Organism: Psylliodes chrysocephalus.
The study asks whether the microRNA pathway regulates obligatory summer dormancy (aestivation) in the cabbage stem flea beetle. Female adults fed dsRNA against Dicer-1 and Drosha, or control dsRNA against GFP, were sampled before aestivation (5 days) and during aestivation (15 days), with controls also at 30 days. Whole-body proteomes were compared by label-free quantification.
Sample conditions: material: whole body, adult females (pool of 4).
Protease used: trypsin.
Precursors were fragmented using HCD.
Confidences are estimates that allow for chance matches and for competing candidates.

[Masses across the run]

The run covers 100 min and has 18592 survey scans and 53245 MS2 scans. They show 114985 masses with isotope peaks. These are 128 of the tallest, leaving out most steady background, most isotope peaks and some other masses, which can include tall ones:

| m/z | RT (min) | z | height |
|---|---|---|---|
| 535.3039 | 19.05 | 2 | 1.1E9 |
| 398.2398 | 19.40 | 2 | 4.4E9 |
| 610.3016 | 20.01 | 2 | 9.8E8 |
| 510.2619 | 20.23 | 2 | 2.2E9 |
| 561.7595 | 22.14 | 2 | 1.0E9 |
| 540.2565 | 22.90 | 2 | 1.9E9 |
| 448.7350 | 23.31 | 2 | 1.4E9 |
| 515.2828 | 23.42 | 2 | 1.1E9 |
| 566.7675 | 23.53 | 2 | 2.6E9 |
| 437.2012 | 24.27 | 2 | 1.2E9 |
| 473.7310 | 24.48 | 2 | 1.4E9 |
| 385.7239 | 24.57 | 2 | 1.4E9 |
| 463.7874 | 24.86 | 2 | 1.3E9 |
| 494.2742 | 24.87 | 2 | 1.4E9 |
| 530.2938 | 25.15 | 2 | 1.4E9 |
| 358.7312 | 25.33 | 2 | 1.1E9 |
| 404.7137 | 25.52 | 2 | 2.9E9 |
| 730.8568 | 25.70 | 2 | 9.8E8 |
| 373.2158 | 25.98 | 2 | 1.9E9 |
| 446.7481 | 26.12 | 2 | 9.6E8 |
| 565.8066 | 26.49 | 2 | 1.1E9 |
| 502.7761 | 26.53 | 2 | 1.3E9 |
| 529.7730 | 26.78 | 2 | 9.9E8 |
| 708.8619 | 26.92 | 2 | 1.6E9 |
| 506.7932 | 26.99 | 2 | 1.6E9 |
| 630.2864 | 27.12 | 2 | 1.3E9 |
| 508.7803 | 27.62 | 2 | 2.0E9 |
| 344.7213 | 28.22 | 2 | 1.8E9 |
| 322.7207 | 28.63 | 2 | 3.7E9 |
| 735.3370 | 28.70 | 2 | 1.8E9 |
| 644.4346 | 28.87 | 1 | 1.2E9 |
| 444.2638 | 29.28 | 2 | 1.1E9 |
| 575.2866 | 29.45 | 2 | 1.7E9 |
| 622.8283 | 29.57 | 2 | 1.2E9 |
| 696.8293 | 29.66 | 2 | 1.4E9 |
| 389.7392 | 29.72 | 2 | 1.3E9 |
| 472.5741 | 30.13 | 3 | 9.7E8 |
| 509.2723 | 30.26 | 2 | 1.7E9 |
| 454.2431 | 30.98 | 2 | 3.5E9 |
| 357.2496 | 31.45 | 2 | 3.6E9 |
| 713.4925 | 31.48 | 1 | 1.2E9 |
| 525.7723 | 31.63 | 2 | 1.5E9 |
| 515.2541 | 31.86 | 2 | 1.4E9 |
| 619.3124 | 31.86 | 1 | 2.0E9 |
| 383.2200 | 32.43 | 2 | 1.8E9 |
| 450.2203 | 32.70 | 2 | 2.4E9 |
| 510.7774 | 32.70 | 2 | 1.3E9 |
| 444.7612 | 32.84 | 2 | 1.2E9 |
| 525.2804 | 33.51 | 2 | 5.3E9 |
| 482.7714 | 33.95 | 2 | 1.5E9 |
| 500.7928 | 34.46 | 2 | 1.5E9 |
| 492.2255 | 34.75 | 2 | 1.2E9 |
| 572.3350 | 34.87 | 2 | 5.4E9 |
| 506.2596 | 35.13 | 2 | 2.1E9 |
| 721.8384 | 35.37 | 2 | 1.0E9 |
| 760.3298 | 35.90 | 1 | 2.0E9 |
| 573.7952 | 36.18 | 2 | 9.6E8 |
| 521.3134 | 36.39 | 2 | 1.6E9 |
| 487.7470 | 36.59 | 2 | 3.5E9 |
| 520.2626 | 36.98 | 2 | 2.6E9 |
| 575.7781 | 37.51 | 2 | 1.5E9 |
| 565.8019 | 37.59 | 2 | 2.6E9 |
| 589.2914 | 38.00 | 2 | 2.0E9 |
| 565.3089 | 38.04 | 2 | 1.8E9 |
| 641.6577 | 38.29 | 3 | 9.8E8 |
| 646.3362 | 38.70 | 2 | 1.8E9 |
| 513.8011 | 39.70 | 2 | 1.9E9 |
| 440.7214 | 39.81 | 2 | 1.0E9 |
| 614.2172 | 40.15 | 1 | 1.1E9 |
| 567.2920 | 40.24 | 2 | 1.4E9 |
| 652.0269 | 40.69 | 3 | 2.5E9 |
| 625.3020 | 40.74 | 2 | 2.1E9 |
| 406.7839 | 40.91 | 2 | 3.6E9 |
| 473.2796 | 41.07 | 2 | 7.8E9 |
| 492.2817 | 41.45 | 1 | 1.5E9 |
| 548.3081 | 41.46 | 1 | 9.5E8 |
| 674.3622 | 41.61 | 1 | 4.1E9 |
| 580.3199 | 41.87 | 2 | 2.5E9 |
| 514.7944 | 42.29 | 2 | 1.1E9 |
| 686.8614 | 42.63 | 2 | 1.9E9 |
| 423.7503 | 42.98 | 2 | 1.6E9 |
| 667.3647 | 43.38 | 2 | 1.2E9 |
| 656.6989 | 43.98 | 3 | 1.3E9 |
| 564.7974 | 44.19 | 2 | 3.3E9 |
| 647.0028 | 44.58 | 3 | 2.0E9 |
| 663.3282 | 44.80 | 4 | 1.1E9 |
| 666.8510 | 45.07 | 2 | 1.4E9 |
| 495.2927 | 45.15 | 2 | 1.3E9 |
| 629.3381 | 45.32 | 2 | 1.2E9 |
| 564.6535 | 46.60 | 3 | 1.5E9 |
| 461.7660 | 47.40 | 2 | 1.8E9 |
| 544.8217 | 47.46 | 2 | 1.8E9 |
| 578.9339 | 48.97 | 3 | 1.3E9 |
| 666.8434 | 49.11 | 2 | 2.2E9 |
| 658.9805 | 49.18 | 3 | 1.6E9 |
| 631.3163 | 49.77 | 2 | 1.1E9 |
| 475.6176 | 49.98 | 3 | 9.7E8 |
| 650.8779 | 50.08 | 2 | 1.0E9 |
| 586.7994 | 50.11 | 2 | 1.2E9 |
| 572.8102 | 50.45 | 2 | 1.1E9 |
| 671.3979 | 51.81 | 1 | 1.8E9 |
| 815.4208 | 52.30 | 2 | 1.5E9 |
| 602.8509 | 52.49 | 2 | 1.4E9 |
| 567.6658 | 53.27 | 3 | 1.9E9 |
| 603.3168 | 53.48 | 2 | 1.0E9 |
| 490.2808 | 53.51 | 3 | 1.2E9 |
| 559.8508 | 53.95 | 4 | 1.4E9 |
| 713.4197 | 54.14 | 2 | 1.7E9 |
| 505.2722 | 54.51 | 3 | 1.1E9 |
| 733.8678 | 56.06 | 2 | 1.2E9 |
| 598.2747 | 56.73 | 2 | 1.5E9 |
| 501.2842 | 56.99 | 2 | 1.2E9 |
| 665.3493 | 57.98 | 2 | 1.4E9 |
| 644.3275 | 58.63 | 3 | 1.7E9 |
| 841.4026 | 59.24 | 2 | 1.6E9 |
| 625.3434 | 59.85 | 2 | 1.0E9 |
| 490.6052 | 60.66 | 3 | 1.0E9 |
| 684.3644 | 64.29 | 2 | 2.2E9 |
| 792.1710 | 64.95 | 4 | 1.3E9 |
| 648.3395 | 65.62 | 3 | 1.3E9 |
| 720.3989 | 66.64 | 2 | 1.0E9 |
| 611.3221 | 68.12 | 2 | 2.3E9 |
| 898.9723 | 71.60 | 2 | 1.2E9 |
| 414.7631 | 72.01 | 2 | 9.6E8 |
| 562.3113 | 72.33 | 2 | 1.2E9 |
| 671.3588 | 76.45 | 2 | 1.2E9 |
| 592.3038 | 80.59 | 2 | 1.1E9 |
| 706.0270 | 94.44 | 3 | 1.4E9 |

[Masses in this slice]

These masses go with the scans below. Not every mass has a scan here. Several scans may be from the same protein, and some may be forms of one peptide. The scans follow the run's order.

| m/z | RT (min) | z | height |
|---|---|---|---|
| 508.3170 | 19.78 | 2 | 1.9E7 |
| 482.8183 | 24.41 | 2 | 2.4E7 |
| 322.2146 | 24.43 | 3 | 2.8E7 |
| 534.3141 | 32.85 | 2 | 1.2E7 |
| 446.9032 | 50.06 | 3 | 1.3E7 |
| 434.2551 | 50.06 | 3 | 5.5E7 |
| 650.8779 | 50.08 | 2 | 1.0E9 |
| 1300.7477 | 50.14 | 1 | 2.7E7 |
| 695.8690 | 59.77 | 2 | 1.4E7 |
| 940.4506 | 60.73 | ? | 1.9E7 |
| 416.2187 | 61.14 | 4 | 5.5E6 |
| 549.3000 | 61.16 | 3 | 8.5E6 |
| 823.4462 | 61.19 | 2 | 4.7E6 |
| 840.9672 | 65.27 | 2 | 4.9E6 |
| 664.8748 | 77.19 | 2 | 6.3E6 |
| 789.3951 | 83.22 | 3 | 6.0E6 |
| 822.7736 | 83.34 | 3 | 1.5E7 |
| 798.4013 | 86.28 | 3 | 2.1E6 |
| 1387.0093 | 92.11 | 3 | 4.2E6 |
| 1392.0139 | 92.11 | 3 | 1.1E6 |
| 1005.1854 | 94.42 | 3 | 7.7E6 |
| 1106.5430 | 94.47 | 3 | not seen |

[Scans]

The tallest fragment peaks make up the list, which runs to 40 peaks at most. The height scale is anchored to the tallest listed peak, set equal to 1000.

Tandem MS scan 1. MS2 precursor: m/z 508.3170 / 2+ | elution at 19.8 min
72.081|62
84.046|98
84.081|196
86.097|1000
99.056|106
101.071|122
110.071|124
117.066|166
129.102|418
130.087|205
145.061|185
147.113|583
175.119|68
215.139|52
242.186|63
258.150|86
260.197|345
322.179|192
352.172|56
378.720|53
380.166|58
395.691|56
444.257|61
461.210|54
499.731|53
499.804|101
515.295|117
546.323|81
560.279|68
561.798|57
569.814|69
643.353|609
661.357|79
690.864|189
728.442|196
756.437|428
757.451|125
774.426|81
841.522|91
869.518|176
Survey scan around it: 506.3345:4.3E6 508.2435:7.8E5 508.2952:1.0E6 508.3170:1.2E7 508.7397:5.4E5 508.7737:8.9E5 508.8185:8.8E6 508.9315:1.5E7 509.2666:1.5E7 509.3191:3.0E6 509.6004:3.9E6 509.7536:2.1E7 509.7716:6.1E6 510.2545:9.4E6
Ions assigned: 147.113: y1, 260.197: y2, 444.257: b4, 515.295: b5, 258.150: b5 2+, 643.353: b6, 322.179: b6 2+, 756.437: b7, 378.720: b7 2+, 869.518: b8, 129.102: y1-H2O, 130.087: y1-NH3, 242.186: y2-H2O, 841.522: y8-H2O, 728.442: a7, 499.804: precursor-NH3 2+, 72.081: V immonium, 84.046: Q-NH3 immonium, 84.081: K-NH3 immonium, 86.097: L/I immonium, 101.071: Q immonium
Match: RSTVAQILK
Confidence: likely, 80%
Not ruled out: something else (unlikely, 20%)
Source protein: ATP synthase subunit alpha (PSYICH_LOCUS15136, A0A9P0DC57), if the peptide is right

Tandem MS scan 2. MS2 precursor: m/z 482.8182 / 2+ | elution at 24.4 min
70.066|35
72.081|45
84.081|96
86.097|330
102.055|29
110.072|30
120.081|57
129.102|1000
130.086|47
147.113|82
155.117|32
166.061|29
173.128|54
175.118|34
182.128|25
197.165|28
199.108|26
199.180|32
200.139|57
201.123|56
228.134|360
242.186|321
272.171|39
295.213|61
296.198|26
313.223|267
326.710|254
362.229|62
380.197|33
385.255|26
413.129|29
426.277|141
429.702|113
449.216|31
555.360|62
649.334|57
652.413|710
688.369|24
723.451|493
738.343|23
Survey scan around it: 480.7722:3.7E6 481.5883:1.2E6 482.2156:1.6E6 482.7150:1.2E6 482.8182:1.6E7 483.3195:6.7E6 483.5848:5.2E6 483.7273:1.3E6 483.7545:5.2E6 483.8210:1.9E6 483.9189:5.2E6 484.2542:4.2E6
Ions assigned: 175.118: y1, 272.171: y2, 385.255: y3, 555.360: y5, 652.413: y6, 326.710: y6 2+, 723.451: y7, 362.229: y7 2+, 426.277: y8 2+, 242.186: b2, 313.223: b3, 295.213: b3-H2O, 296.198: b3-NH3, 200.139: int KA, 70.066: P immonium, 84.081: K-NH3 immonium, 86.097: L/I immonium
Match: IKAPGIIPR
Confidence: confident, 99%
Source protein: ATP synthase subunit alpha (PSYICH_LOCUS15136, A0A9P0DC57)

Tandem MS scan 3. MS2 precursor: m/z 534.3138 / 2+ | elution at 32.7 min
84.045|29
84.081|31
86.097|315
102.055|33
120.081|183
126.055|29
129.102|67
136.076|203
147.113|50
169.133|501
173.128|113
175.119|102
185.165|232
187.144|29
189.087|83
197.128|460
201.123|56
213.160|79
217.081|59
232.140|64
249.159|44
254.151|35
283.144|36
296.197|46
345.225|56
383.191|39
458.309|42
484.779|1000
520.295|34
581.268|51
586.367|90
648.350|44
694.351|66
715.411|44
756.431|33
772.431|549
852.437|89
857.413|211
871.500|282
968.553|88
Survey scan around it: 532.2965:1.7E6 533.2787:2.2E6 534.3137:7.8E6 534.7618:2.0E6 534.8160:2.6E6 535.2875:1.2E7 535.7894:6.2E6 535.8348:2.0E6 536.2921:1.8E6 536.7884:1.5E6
Ions assigned: 175.119: y1, 232.140: y2, 345.225: y3, 458.309: y4, 586.367: y5, 715.411: y6, 772.431: y7, 871.500: y8, 968.553: y9, 484.779: y9 2+, 197.128: b2, 296.197: b3, 169.133: a2, 254.151: int PVG, 383.191: int PVGE, 84.045: E-H2O immonium, 86.097: L/I immonium, 102.055: E immonium
Match: VPVGEQILGR
Confidence: confident, 99%
Source protein: ATP synthase subunit alpha (PSYICH_LOCUS15136, A0A9P0DC57)

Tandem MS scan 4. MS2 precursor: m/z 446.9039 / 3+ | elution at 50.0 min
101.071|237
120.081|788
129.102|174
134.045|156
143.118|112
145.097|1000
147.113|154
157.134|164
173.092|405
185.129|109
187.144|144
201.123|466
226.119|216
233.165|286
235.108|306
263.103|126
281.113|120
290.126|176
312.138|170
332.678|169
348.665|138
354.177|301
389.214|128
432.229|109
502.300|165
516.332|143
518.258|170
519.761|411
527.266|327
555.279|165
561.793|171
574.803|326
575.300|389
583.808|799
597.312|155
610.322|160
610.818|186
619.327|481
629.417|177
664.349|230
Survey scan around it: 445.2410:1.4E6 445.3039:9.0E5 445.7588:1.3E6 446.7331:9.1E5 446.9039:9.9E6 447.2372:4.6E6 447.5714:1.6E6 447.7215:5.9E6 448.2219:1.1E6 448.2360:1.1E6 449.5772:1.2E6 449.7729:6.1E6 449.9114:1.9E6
Ions assigned: 147.113: y1, 389.214: y3, 502.300: y4, 527.266: y9 2+, 583.808: y10 2+, 619.327: y11 2+, 173.092: b2, 129.102: y1-H2O, 518.258: y9-H2O 2+, 574.803: y10-H2O 2+, 575.300: y10-NH3 2+, 610.322: y11-H2O 2+, 610.818: y11-NH3 2+, 145.097: a2, 157.134: int AL-CO, 185.129: int AL, 101.071: Q immonium
Match: TALAIDTIINQK + a calcium ion in place of two protons (+37.947 Da) (site open)
Confidence: probable, 90%
Source protein: ATP synthase subunit alpha (PSYICH_LOCUS15136, A0A9P0DC57)

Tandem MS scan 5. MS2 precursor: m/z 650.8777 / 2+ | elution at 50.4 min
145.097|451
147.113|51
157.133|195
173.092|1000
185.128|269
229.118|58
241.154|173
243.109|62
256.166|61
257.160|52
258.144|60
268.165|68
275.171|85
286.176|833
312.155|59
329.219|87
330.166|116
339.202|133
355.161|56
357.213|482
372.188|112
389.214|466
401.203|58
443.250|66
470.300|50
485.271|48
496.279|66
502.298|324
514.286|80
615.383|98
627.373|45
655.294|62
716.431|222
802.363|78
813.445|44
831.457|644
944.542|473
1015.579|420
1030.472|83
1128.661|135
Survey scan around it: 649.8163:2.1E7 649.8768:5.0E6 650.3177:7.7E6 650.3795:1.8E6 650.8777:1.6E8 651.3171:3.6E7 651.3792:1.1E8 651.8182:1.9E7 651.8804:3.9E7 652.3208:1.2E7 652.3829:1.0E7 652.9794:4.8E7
Compared with scan 4, this peptide measures about 37.95 Da lighter. The peaks in common include scan 4's b2, y1, y3 and y4.
Ions assigned: 147.113: y1, 275.171: y2, 389.214: y3, 502.298: y4, 615.383: y5, 716.431: y6, 831.457: y7, 944.542: y8, 1015.579: y9, 1128.661: y10, 173.092: b2, 286.176: b3, 357.213: b4, 470.300: b5, 257.160: y2-H2O, 258.144: y2-NH3, 372.188: y3-NH3, 485.271: y4-NH3, 813.445: y7-H2O, 268.165: b3-H2O, 339.202: b4-H2O, 145.097: a2, 329.219: a4, 157.133: int AL-CO, 185.128: int AL, 229.118: int ID, 243.109: int NQ, 256.166: int ALA, 312.155: int IDT-H2O, 330.166: int IDT, 401.203: int AIDT, 443.250: int IDTI
Match: TALAIDTIINQK
Confidence: confident, 99%
Source protein: ATP synthase subunit alpha (PSYICH_LOCUS15136, A0A9P0DC57)

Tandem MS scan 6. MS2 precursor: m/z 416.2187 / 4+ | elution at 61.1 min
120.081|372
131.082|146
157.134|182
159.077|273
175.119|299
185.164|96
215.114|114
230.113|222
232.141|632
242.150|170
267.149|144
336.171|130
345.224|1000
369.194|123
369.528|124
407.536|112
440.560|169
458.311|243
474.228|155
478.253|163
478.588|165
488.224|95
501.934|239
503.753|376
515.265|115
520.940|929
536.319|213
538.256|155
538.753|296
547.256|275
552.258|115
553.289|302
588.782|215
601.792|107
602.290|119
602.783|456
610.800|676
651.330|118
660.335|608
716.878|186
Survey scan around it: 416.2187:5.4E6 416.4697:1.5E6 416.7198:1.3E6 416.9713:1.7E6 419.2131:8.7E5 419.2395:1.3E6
Ions assigned: none made
Match: not identified

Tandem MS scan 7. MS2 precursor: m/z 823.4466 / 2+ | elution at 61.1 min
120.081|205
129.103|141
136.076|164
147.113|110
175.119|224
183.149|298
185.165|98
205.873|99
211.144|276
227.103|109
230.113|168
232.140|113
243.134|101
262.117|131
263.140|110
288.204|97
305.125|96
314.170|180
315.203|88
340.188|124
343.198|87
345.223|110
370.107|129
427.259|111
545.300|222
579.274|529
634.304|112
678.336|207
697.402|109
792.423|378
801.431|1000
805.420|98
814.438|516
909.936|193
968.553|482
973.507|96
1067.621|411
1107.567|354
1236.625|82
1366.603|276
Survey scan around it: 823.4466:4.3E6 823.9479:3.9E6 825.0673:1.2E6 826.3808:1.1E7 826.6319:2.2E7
Ions assigned: 175.119: y1, 232.140: y2, 345.223: y3, 968.553: y9, 1067.621: y10, 230.113: b3, 343.198: b4, 579.274: b6, 678.336: b7, 697.402: y6-H2O, 315.203: a4, 814.438: precursor-H2O 2+
Match: TGAIVDVPVGEQILGR, carrying a sodium ion in place of a proton (+21.982 Da) at an undetermined site
Confidence: possible, 40%
Not ruled out: something else (possible, 60%)
Source protein: ATP synthase subunit alpha (PSYICH_LOCUS15136, A0A9P0DC57), if the peptide is right

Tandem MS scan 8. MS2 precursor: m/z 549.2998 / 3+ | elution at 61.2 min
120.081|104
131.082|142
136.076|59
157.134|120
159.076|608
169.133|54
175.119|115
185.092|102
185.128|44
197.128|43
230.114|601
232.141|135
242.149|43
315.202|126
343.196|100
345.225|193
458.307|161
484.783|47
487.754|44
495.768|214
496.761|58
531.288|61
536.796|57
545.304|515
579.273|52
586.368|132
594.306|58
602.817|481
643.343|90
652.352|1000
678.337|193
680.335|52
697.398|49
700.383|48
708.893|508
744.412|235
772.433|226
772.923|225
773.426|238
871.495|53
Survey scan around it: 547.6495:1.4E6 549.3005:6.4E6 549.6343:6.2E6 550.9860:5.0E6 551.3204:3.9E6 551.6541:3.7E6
Compared with scan 3, the neutral mass is about 578.26 Da heavier. Shared peaks include that scan's y1, y2, y3, y4, y5, y7, y8 and y9 2+.
Ions assigned: 175.119: y1, 232.141: y2, 345.225: y3, 458.307: y4, 586.368: y5, 772.433: y7, 871.495: y8, 484.783: y9 2+, 602.817: y11 2+, 652.352: y12 2+, 708.893: y13 2+, 744.412: y14 2+, 772.923: y15 2+, 159.076: b2, 230.114: b3, 343.196: b4, 579.273: b6, 678.337: b7, 697.398: y6-H2O, 594.306: y11-NH3 2+, 643.343: y12-H2O 2+, 700.383: y13-NH3 2+, 131.082: a2, 315.202: a4, 157.134: int AI-CO, 169.133: int VP-CO, 185.128: int AI, 197.128: int VP, 242.149: int QI, 773.426: y15 2+ 13C
Match: TGAIVDVPVGEQILGR plus a sodium ion in place of a proton (+21.982 Da), site not determined
Confidence: probable, 90%
Source protein: ATP synthase subunit alpha (PSYICH_LOCUS15136, A0A9P0DC57)

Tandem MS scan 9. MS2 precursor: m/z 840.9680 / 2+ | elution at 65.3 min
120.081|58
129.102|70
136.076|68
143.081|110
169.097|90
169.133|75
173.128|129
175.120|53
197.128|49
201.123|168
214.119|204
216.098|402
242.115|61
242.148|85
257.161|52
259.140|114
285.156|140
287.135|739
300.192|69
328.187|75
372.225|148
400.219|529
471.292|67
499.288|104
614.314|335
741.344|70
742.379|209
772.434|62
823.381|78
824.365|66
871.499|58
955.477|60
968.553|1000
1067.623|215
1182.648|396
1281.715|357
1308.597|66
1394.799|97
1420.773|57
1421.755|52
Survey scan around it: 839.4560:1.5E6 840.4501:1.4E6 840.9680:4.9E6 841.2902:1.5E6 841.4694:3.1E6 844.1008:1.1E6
Against scan 8, the neutral mass is about 35.04 Da heavier. Shared peaks include that scan's y1, y7 and y8. Shifted by that mass: scan 8's b6 to 614.314.
Ions assigned: 175.120: y1, 772.434: y7, 871.499: y8, 968.553: y9, 1067.623: y10, 1182.648: y11, 1281.715: y12, 1394.799: y13, 216.098: b2, 287.135: b3, 400.219: b4, 499.288: b5, 614.314: b6, 259.140: a3, 372.225: a4, 471.292: a5, 169.133: int VP-CO, 197.128: int VP, 242.148: int QI, 328.187: int IVD
Match: [Carbamidomethyl]-TGAIVDVPVGEQILGR
Confidence: likely, 70%
Not ruled out: something else (unlikely, 30%)
Source protein: ATP synthase subunit alpha (PSYICH_LOCUS15136, A0A9P0DC57), if the peptide is right

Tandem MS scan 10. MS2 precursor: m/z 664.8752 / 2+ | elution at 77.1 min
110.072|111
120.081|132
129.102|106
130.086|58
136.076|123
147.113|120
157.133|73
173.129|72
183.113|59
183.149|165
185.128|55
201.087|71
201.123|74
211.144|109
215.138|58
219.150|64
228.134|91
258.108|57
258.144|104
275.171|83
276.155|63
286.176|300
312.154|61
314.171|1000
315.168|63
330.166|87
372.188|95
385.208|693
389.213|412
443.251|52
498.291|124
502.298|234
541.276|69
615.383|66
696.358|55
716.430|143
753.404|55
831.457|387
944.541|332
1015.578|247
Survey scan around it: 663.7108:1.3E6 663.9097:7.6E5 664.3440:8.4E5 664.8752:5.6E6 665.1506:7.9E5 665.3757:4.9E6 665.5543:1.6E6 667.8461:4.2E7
Compared with scan 5, this peptide measures about 27.99 Da heavier. The peaks in common include that scan's y2, y3, y4, y5, y6, y7, y8 and y9. Shifted by that mass: scan 5's b2 to 201.087, b3 to 314.171, b4 to 385.208, b5 to 498.291.
Ions assigned: 147.113: y1, 275.171: y2, 389.213: y3, 502.298: y4, 615.383: y5, 716.430: y6, 831.457: y7, 944.541: y8, 1015.578: y9, 201.087: b2, 314.171: b3, 385.208: b4, 498.291: b5, 129.102: y1-H2O, 130.086: y1-NH3, 258.144: y2-NH3, 372.188: y3-NH3, 696.358: b7-H2O, 286.176: a3, 157.133: int AL-CO, 185.128: int AL, 215.138: int TI, 228.134: int IN, 312.154: int IDT-H2O, 330.166: int IDT, 443.251: int IDTI
Match: [Formyl]-TALAIDTIINQK
Confidence: probable, 85%
Not ruled out: something else (unlikely, 15%)
Source protein: ATP synthase subunit alpha (PSYICH_LOCUS15136, A0A9P0DC57)

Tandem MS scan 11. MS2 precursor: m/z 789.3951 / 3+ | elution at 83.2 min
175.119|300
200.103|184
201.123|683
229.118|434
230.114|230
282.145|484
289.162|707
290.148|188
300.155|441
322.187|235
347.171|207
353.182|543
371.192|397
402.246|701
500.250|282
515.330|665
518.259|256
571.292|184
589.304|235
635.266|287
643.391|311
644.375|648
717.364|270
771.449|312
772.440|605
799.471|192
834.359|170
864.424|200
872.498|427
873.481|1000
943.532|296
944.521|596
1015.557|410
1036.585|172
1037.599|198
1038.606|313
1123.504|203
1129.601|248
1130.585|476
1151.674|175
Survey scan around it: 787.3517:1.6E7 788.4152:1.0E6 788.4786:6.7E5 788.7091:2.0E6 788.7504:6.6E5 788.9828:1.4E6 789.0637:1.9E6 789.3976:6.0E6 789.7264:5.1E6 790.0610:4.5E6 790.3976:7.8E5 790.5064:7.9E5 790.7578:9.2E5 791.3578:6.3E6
Ions assigned: 175.119: y1, 289.162: y2, 402.246: y3, 515.330: y4, 644.375: y5, 772.440: y6, 873.481: y7, 944.521: y8, 1015.557: y9, 1130.585: y10, 229.118: b2, 300.155: b3, 371.192: b4, 518.259: b5, 589.304: b6, 717.364: b7, 864.424: b8, 1123.504: b11, 282.145: b3-H2O, 353.182: b4-H2O, 500.250: b5-H2O, 571.292: b6-H2O, 201.123: a2, 200.103: int AQ, 230.114: int TQ, 290.148: int AAF, 347.171: int FAQ
Match: EVAAFAQFGSDLDAATQQ[Deamidated]LLNR
Confidence: possible, 55%
Not ruled out: EVAAFAQFGSDLDAATQ[Deamidated]QLLNR (possible, 40%)
Source protein: ATP synthase subunit alpha (PSYICH_LOCUS15136, A0A9P0DC57)

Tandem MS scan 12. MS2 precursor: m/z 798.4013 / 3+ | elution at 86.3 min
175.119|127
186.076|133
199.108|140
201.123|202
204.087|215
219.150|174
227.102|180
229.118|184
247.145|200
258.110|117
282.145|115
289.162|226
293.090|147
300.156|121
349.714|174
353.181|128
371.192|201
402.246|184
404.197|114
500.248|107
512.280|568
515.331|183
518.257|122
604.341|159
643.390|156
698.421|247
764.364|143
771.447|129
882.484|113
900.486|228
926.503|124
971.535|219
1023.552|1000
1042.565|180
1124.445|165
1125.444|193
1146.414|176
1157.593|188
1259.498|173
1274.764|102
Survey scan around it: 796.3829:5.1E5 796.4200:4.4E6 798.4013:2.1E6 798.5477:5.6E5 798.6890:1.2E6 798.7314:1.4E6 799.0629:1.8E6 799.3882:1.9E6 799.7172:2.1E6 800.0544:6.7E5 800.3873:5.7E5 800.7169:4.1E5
Ions assigned: 175.119: y1, 289.162: y2, 402.246: y3, 515.331: y4, 643.390: y5, 771.447: y6, 900.486: y7, 971.535: y8, 1042.565: y9, 1157.593: y10, 229.118: b2, 300.156: b3, 371.192: b4, 518.257: b5, 882.484: y7-H2O, 282.145: b3-H2O, 353.181: b4-H2O, 500.248: b5-H2O, 201.123: a2, 258.110: int T[Formyl]Q, 404.197: int AQFG
Match: EVAAFAQFGSDLDAAT[Formyl]QQLLNR
Confidence: probable, 90%
Source protein: ATP synthase subunit alpha (PSYICH_LOCUS15136, A0A9P0DC57)

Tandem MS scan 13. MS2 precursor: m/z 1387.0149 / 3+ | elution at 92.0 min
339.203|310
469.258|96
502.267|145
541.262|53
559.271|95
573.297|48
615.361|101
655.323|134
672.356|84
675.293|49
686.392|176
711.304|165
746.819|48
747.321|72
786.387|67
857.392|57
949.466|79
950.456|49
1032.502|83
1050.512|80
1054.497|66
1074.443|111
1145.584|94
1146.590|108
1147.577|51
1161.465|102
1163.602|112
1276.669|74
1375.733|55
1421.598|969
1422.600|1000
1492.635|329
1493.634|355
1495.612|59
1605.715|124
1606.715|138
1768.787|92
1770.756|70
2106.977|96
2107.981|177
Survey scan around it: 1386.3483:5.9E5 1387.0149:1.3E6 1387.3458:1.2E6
Ions assigned: 469.258: y3, 655.323: y5, 857.392: y7, 1074.443: y9, 1161.465: y10, 1421.598: y12, 711.304: y12 2+, 1492.635: y13, 746.819: y13 2+, 1605.715: y14, 1768.787: y15, 2106.977: y18, 559.271: b6, 672.356: b7, 786.387: b8, 949.466: b9, 1050.512: b10, 1163.602: b11, 1276.669: b12, 1375.733: b13, 541.262: b6-H2O, 1032.502: b10-H2O, 1145.584: b11-H2O, 1146.590: b11-NH3, 339.203: int PLQ, 502.267: int PLQY, 747.321: y13 2+ 13C, 1422.600: y12 13C, 1493.634: y13 13C, 1606.715: y14 13C, 2107.981: y18 13C
Match: LTDTGAINYTIIVSATASDAAPLQYLAPYSGC[Carbamidomethyl]AMGEFFR isolated at M+3
Confidence: probable, 85%
Not ruled out: something else (unlikely, 15%)
Source protein: ATP synthase subunit alpha (PSYICH_LOCUS15136, A0A9P0DC57)

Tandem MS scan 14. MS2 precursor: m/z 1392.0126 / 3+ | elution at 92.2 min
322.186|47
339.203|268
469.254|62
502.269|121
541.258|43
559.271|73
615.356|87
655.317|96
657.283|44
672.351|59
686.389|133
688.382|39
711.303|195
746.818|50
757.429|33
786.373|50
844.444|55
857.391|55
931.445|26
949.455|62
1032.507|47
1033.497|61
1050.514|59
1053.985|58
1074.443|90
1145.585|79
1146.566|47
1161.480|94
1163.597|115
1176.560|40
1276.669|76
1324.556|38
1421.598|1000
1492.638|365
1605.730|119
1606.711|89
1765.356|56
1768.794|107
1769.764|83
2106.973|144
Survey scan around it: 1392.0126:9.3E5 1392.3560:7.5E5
Ions assigned: 322.186: y2, 469.254: y3, 655.317: y5, 786.373: y6, 857.391: y7, 1074.443: y9, 1161.480: y10, 1324.556: y11, 1421.598: y12, 711.303: y12 2+, 1492.638: y13, 746.818: y13 2+, 1605.730: y14, 1768.794: y15, 559.271: b6, 672.351: b7, 949.455: b9, 1050.514: b10, 1163.597: b11, 1276.669: b12, 541.258: b6-H2O, 931.445: b9-H2O, 1032.507: b10-H2O, 1033.497: b10-NH3, 1145.585: b11-H2O, 1146.566: b11-NH3
Match: LTDTGAINYTIIVSATASDAAP[Oxidation]LQYLAPYSGC[Carbamidomethyl]AMGEFFR isolated at M+2
Confidence: probable, 90%
Source protein: ATP synthase subunit alpha (PSYICH_LOCUS15136, A0A9P0DC57)

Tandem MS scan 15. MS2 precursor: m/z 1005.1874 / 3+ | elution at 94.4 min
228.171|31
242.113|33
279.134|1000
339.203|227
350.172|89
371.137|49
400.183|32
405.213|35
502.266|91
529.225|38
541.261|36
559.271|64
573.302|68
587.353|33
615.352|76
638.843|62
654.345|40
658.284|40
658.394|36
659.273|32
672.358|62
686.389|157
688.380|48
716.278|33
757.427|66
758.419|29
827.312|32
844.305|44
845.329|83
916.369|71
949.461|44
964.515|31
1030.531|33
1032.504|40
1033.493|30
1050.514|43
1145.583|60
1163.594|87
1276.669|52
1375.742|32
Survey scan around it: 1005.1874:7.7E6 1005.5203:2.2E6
Ions assigned: 279.134: y2, 350.172: y3, 964.515: y8, 559.271: b6, 672.358: b7, 949.461: b9, 1050.514: b10, 1163.594: b11, 1276.669: b12, 1375.742: b13, 541.261: b6-H2O, 654.345: b7-H2O, 1032.504: b10-H2O, 1033.493: b10-NH3, 1145.583: b11-H2O, 339.203: int PLQ, 405.213: int LQY, 502.266: int PLQY, 615.352: int PLQYL, 686.389: int PLQYLA
Match: LTDTGAINYTIIVSATASDAAPLQYLAPY
Confidence: probable, 90%
Source protein: ATP synthase subunit alpha (PSYICH_LOCUS15136, A0A9P0DC57)

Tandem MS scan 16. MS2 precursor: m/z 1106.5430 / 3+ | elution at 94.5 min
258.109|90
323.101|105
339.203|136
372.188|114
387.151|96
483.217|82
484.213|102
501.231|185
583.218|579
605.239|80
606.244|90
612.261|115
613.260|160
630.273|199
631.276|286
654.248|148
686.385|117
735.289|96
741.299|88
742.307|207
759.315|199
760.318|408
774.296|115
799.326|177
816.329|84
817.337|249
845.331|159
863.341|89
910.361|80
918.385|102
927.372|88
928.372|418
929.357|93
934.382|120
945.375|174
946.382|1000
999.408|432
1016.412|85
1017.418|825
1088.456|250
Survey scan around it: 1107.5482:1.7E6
Ions assigned: 323.101: y3, 583.218: y5, 654.248: y6
Match: LTDTGAINYTIIVSATASDAAPLQYLAPYSGC[Carbamidomethyl]
Confidence: possible, 60%
Not ruled out: something else (possible, 40%)
Source protein: ATP synthase subunit alpha (PSYICH_LOCUS15136, A0A9P0DC57), if the peptide is right

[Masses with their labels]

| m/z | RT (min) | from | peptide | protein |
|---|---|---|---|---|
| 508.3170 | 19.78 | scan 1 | RSTVAQILK (uncertain) | ATP synthase subunit alpha (A0A9P0DC57), if the peptide is right |
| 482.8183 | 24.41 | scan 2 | IKAPGIIPR | ATP synthase subunit alpha (A0A9P0DC57) |
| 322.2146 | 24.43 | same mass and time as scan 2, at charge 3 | IKAPGIIPR | ATP synthase subunit alpha (A0A9P0DC57) |
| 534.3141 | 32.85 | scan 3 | VPVGEQILGR | ATP synthase subunit alpha (A0A9P0DC57) |
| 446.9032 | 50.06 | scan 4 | TALAIDTIINQK, carrying a calcium ion in place of two protons (+37.947 Da) at an undetermined site | ATP synthase subunit alpha (A0A9P0DC57) |
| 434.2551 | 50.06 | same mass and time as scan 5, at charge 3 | TALAIDTIINQK | ATP synthase subunit alpha (A0A9P0DC57) |
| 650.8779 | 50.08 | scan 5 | TALAIDTIINQK | ATP synthase subunit alpha (A0A9P0DC57) |
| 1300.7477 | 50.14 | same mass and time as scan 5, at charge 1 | TALAIDTIINQK | ATP synthase subunit alpha (A0A9P0DC57) |
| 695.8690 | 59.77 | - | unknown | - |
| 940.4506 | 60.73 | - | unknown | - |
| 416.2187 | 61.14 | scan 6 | unknown | - |
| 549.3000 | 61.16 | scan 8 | TGAIVDVPVGEQILGR, carrying a sodium ion in place of a proton (+21.982 Da) at an undetermined site | ATP synthase subunit alpha (A0A9P0DC57) |
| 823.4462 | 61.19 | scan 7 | TGAIVDVPVGEQILGR and a sodium ion in place of a proton (+21.982 Da), position not fixed by the fragments (only a guess) | ATP synthase subunit alpha (A0A9P0DC57), if the peptide is right |
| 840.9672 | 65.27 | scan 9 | [Carbamidomethyl]-TGAIVDVPVGEQILGR (uncertain) | ATP synthase subunit alpha (A0A9P0DC57), if the peptide is right |
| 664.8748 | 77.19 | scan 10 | [Formyl]-TALAIDTIINQK | ATP synthase subunit alpha (A0A9P0DC57) |
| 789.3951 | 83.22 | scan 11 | EVAAFAQFGSDLDAATQQ[Deamidated]LLNR (site uncertain) | ATP synthase subunit alpha (A0A9P0DC57) |
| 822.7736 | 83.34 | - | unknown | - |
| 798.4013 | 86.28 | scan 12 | EVAAFAQFGSDLDAAT[Formyl]QQLLNR | ATP synthase subunit alpha (A0A9P0DC57) |
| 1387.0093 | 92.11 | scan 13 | LTDTGAINYTIIVSATASDAAPLQYLAPYSGC[Carbamidomethyl]AMGEFFR isolated at M+3 | ATP synthase subunit alpha (A0A9P0DC57) |
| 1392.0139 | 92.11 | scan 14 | LTDTGAINYTIIVSATASDAAP[Oxidation]LQYLAPYSGC[Carbamidomethyl]AMGEFFR isolated at M+2 | ATP synthase subunit alpha (A0A9P0DC57) |
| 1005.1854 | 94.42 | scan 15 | LTDTGAINYTIIVSATASDAAPLQYLAPY | ATP synthase subunit alpha (A0A9P0DC57) |
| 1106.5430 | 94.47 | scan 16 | LTDTGAINYTIIVSATASDAAPLQYLAPYSGC[Carbamidomethyl] (uncertain) | ATP synthase subunit alpha (A0A9P0DC57), if the peptide is right |

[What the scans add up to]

- Scans 2, 3, 4, 5, 8, 10, 11, 12, 13, 14 and 15: 7 peptides of ATP synthase subunit alpha (PSYICH_LOCUS15136, A0A9P0DC57). These scans cover residues 132-147, 172-180, 217-228, 261-299 and 440-461 of its 551 residues. Scans 1, 7, 9 and 16 may belong here too.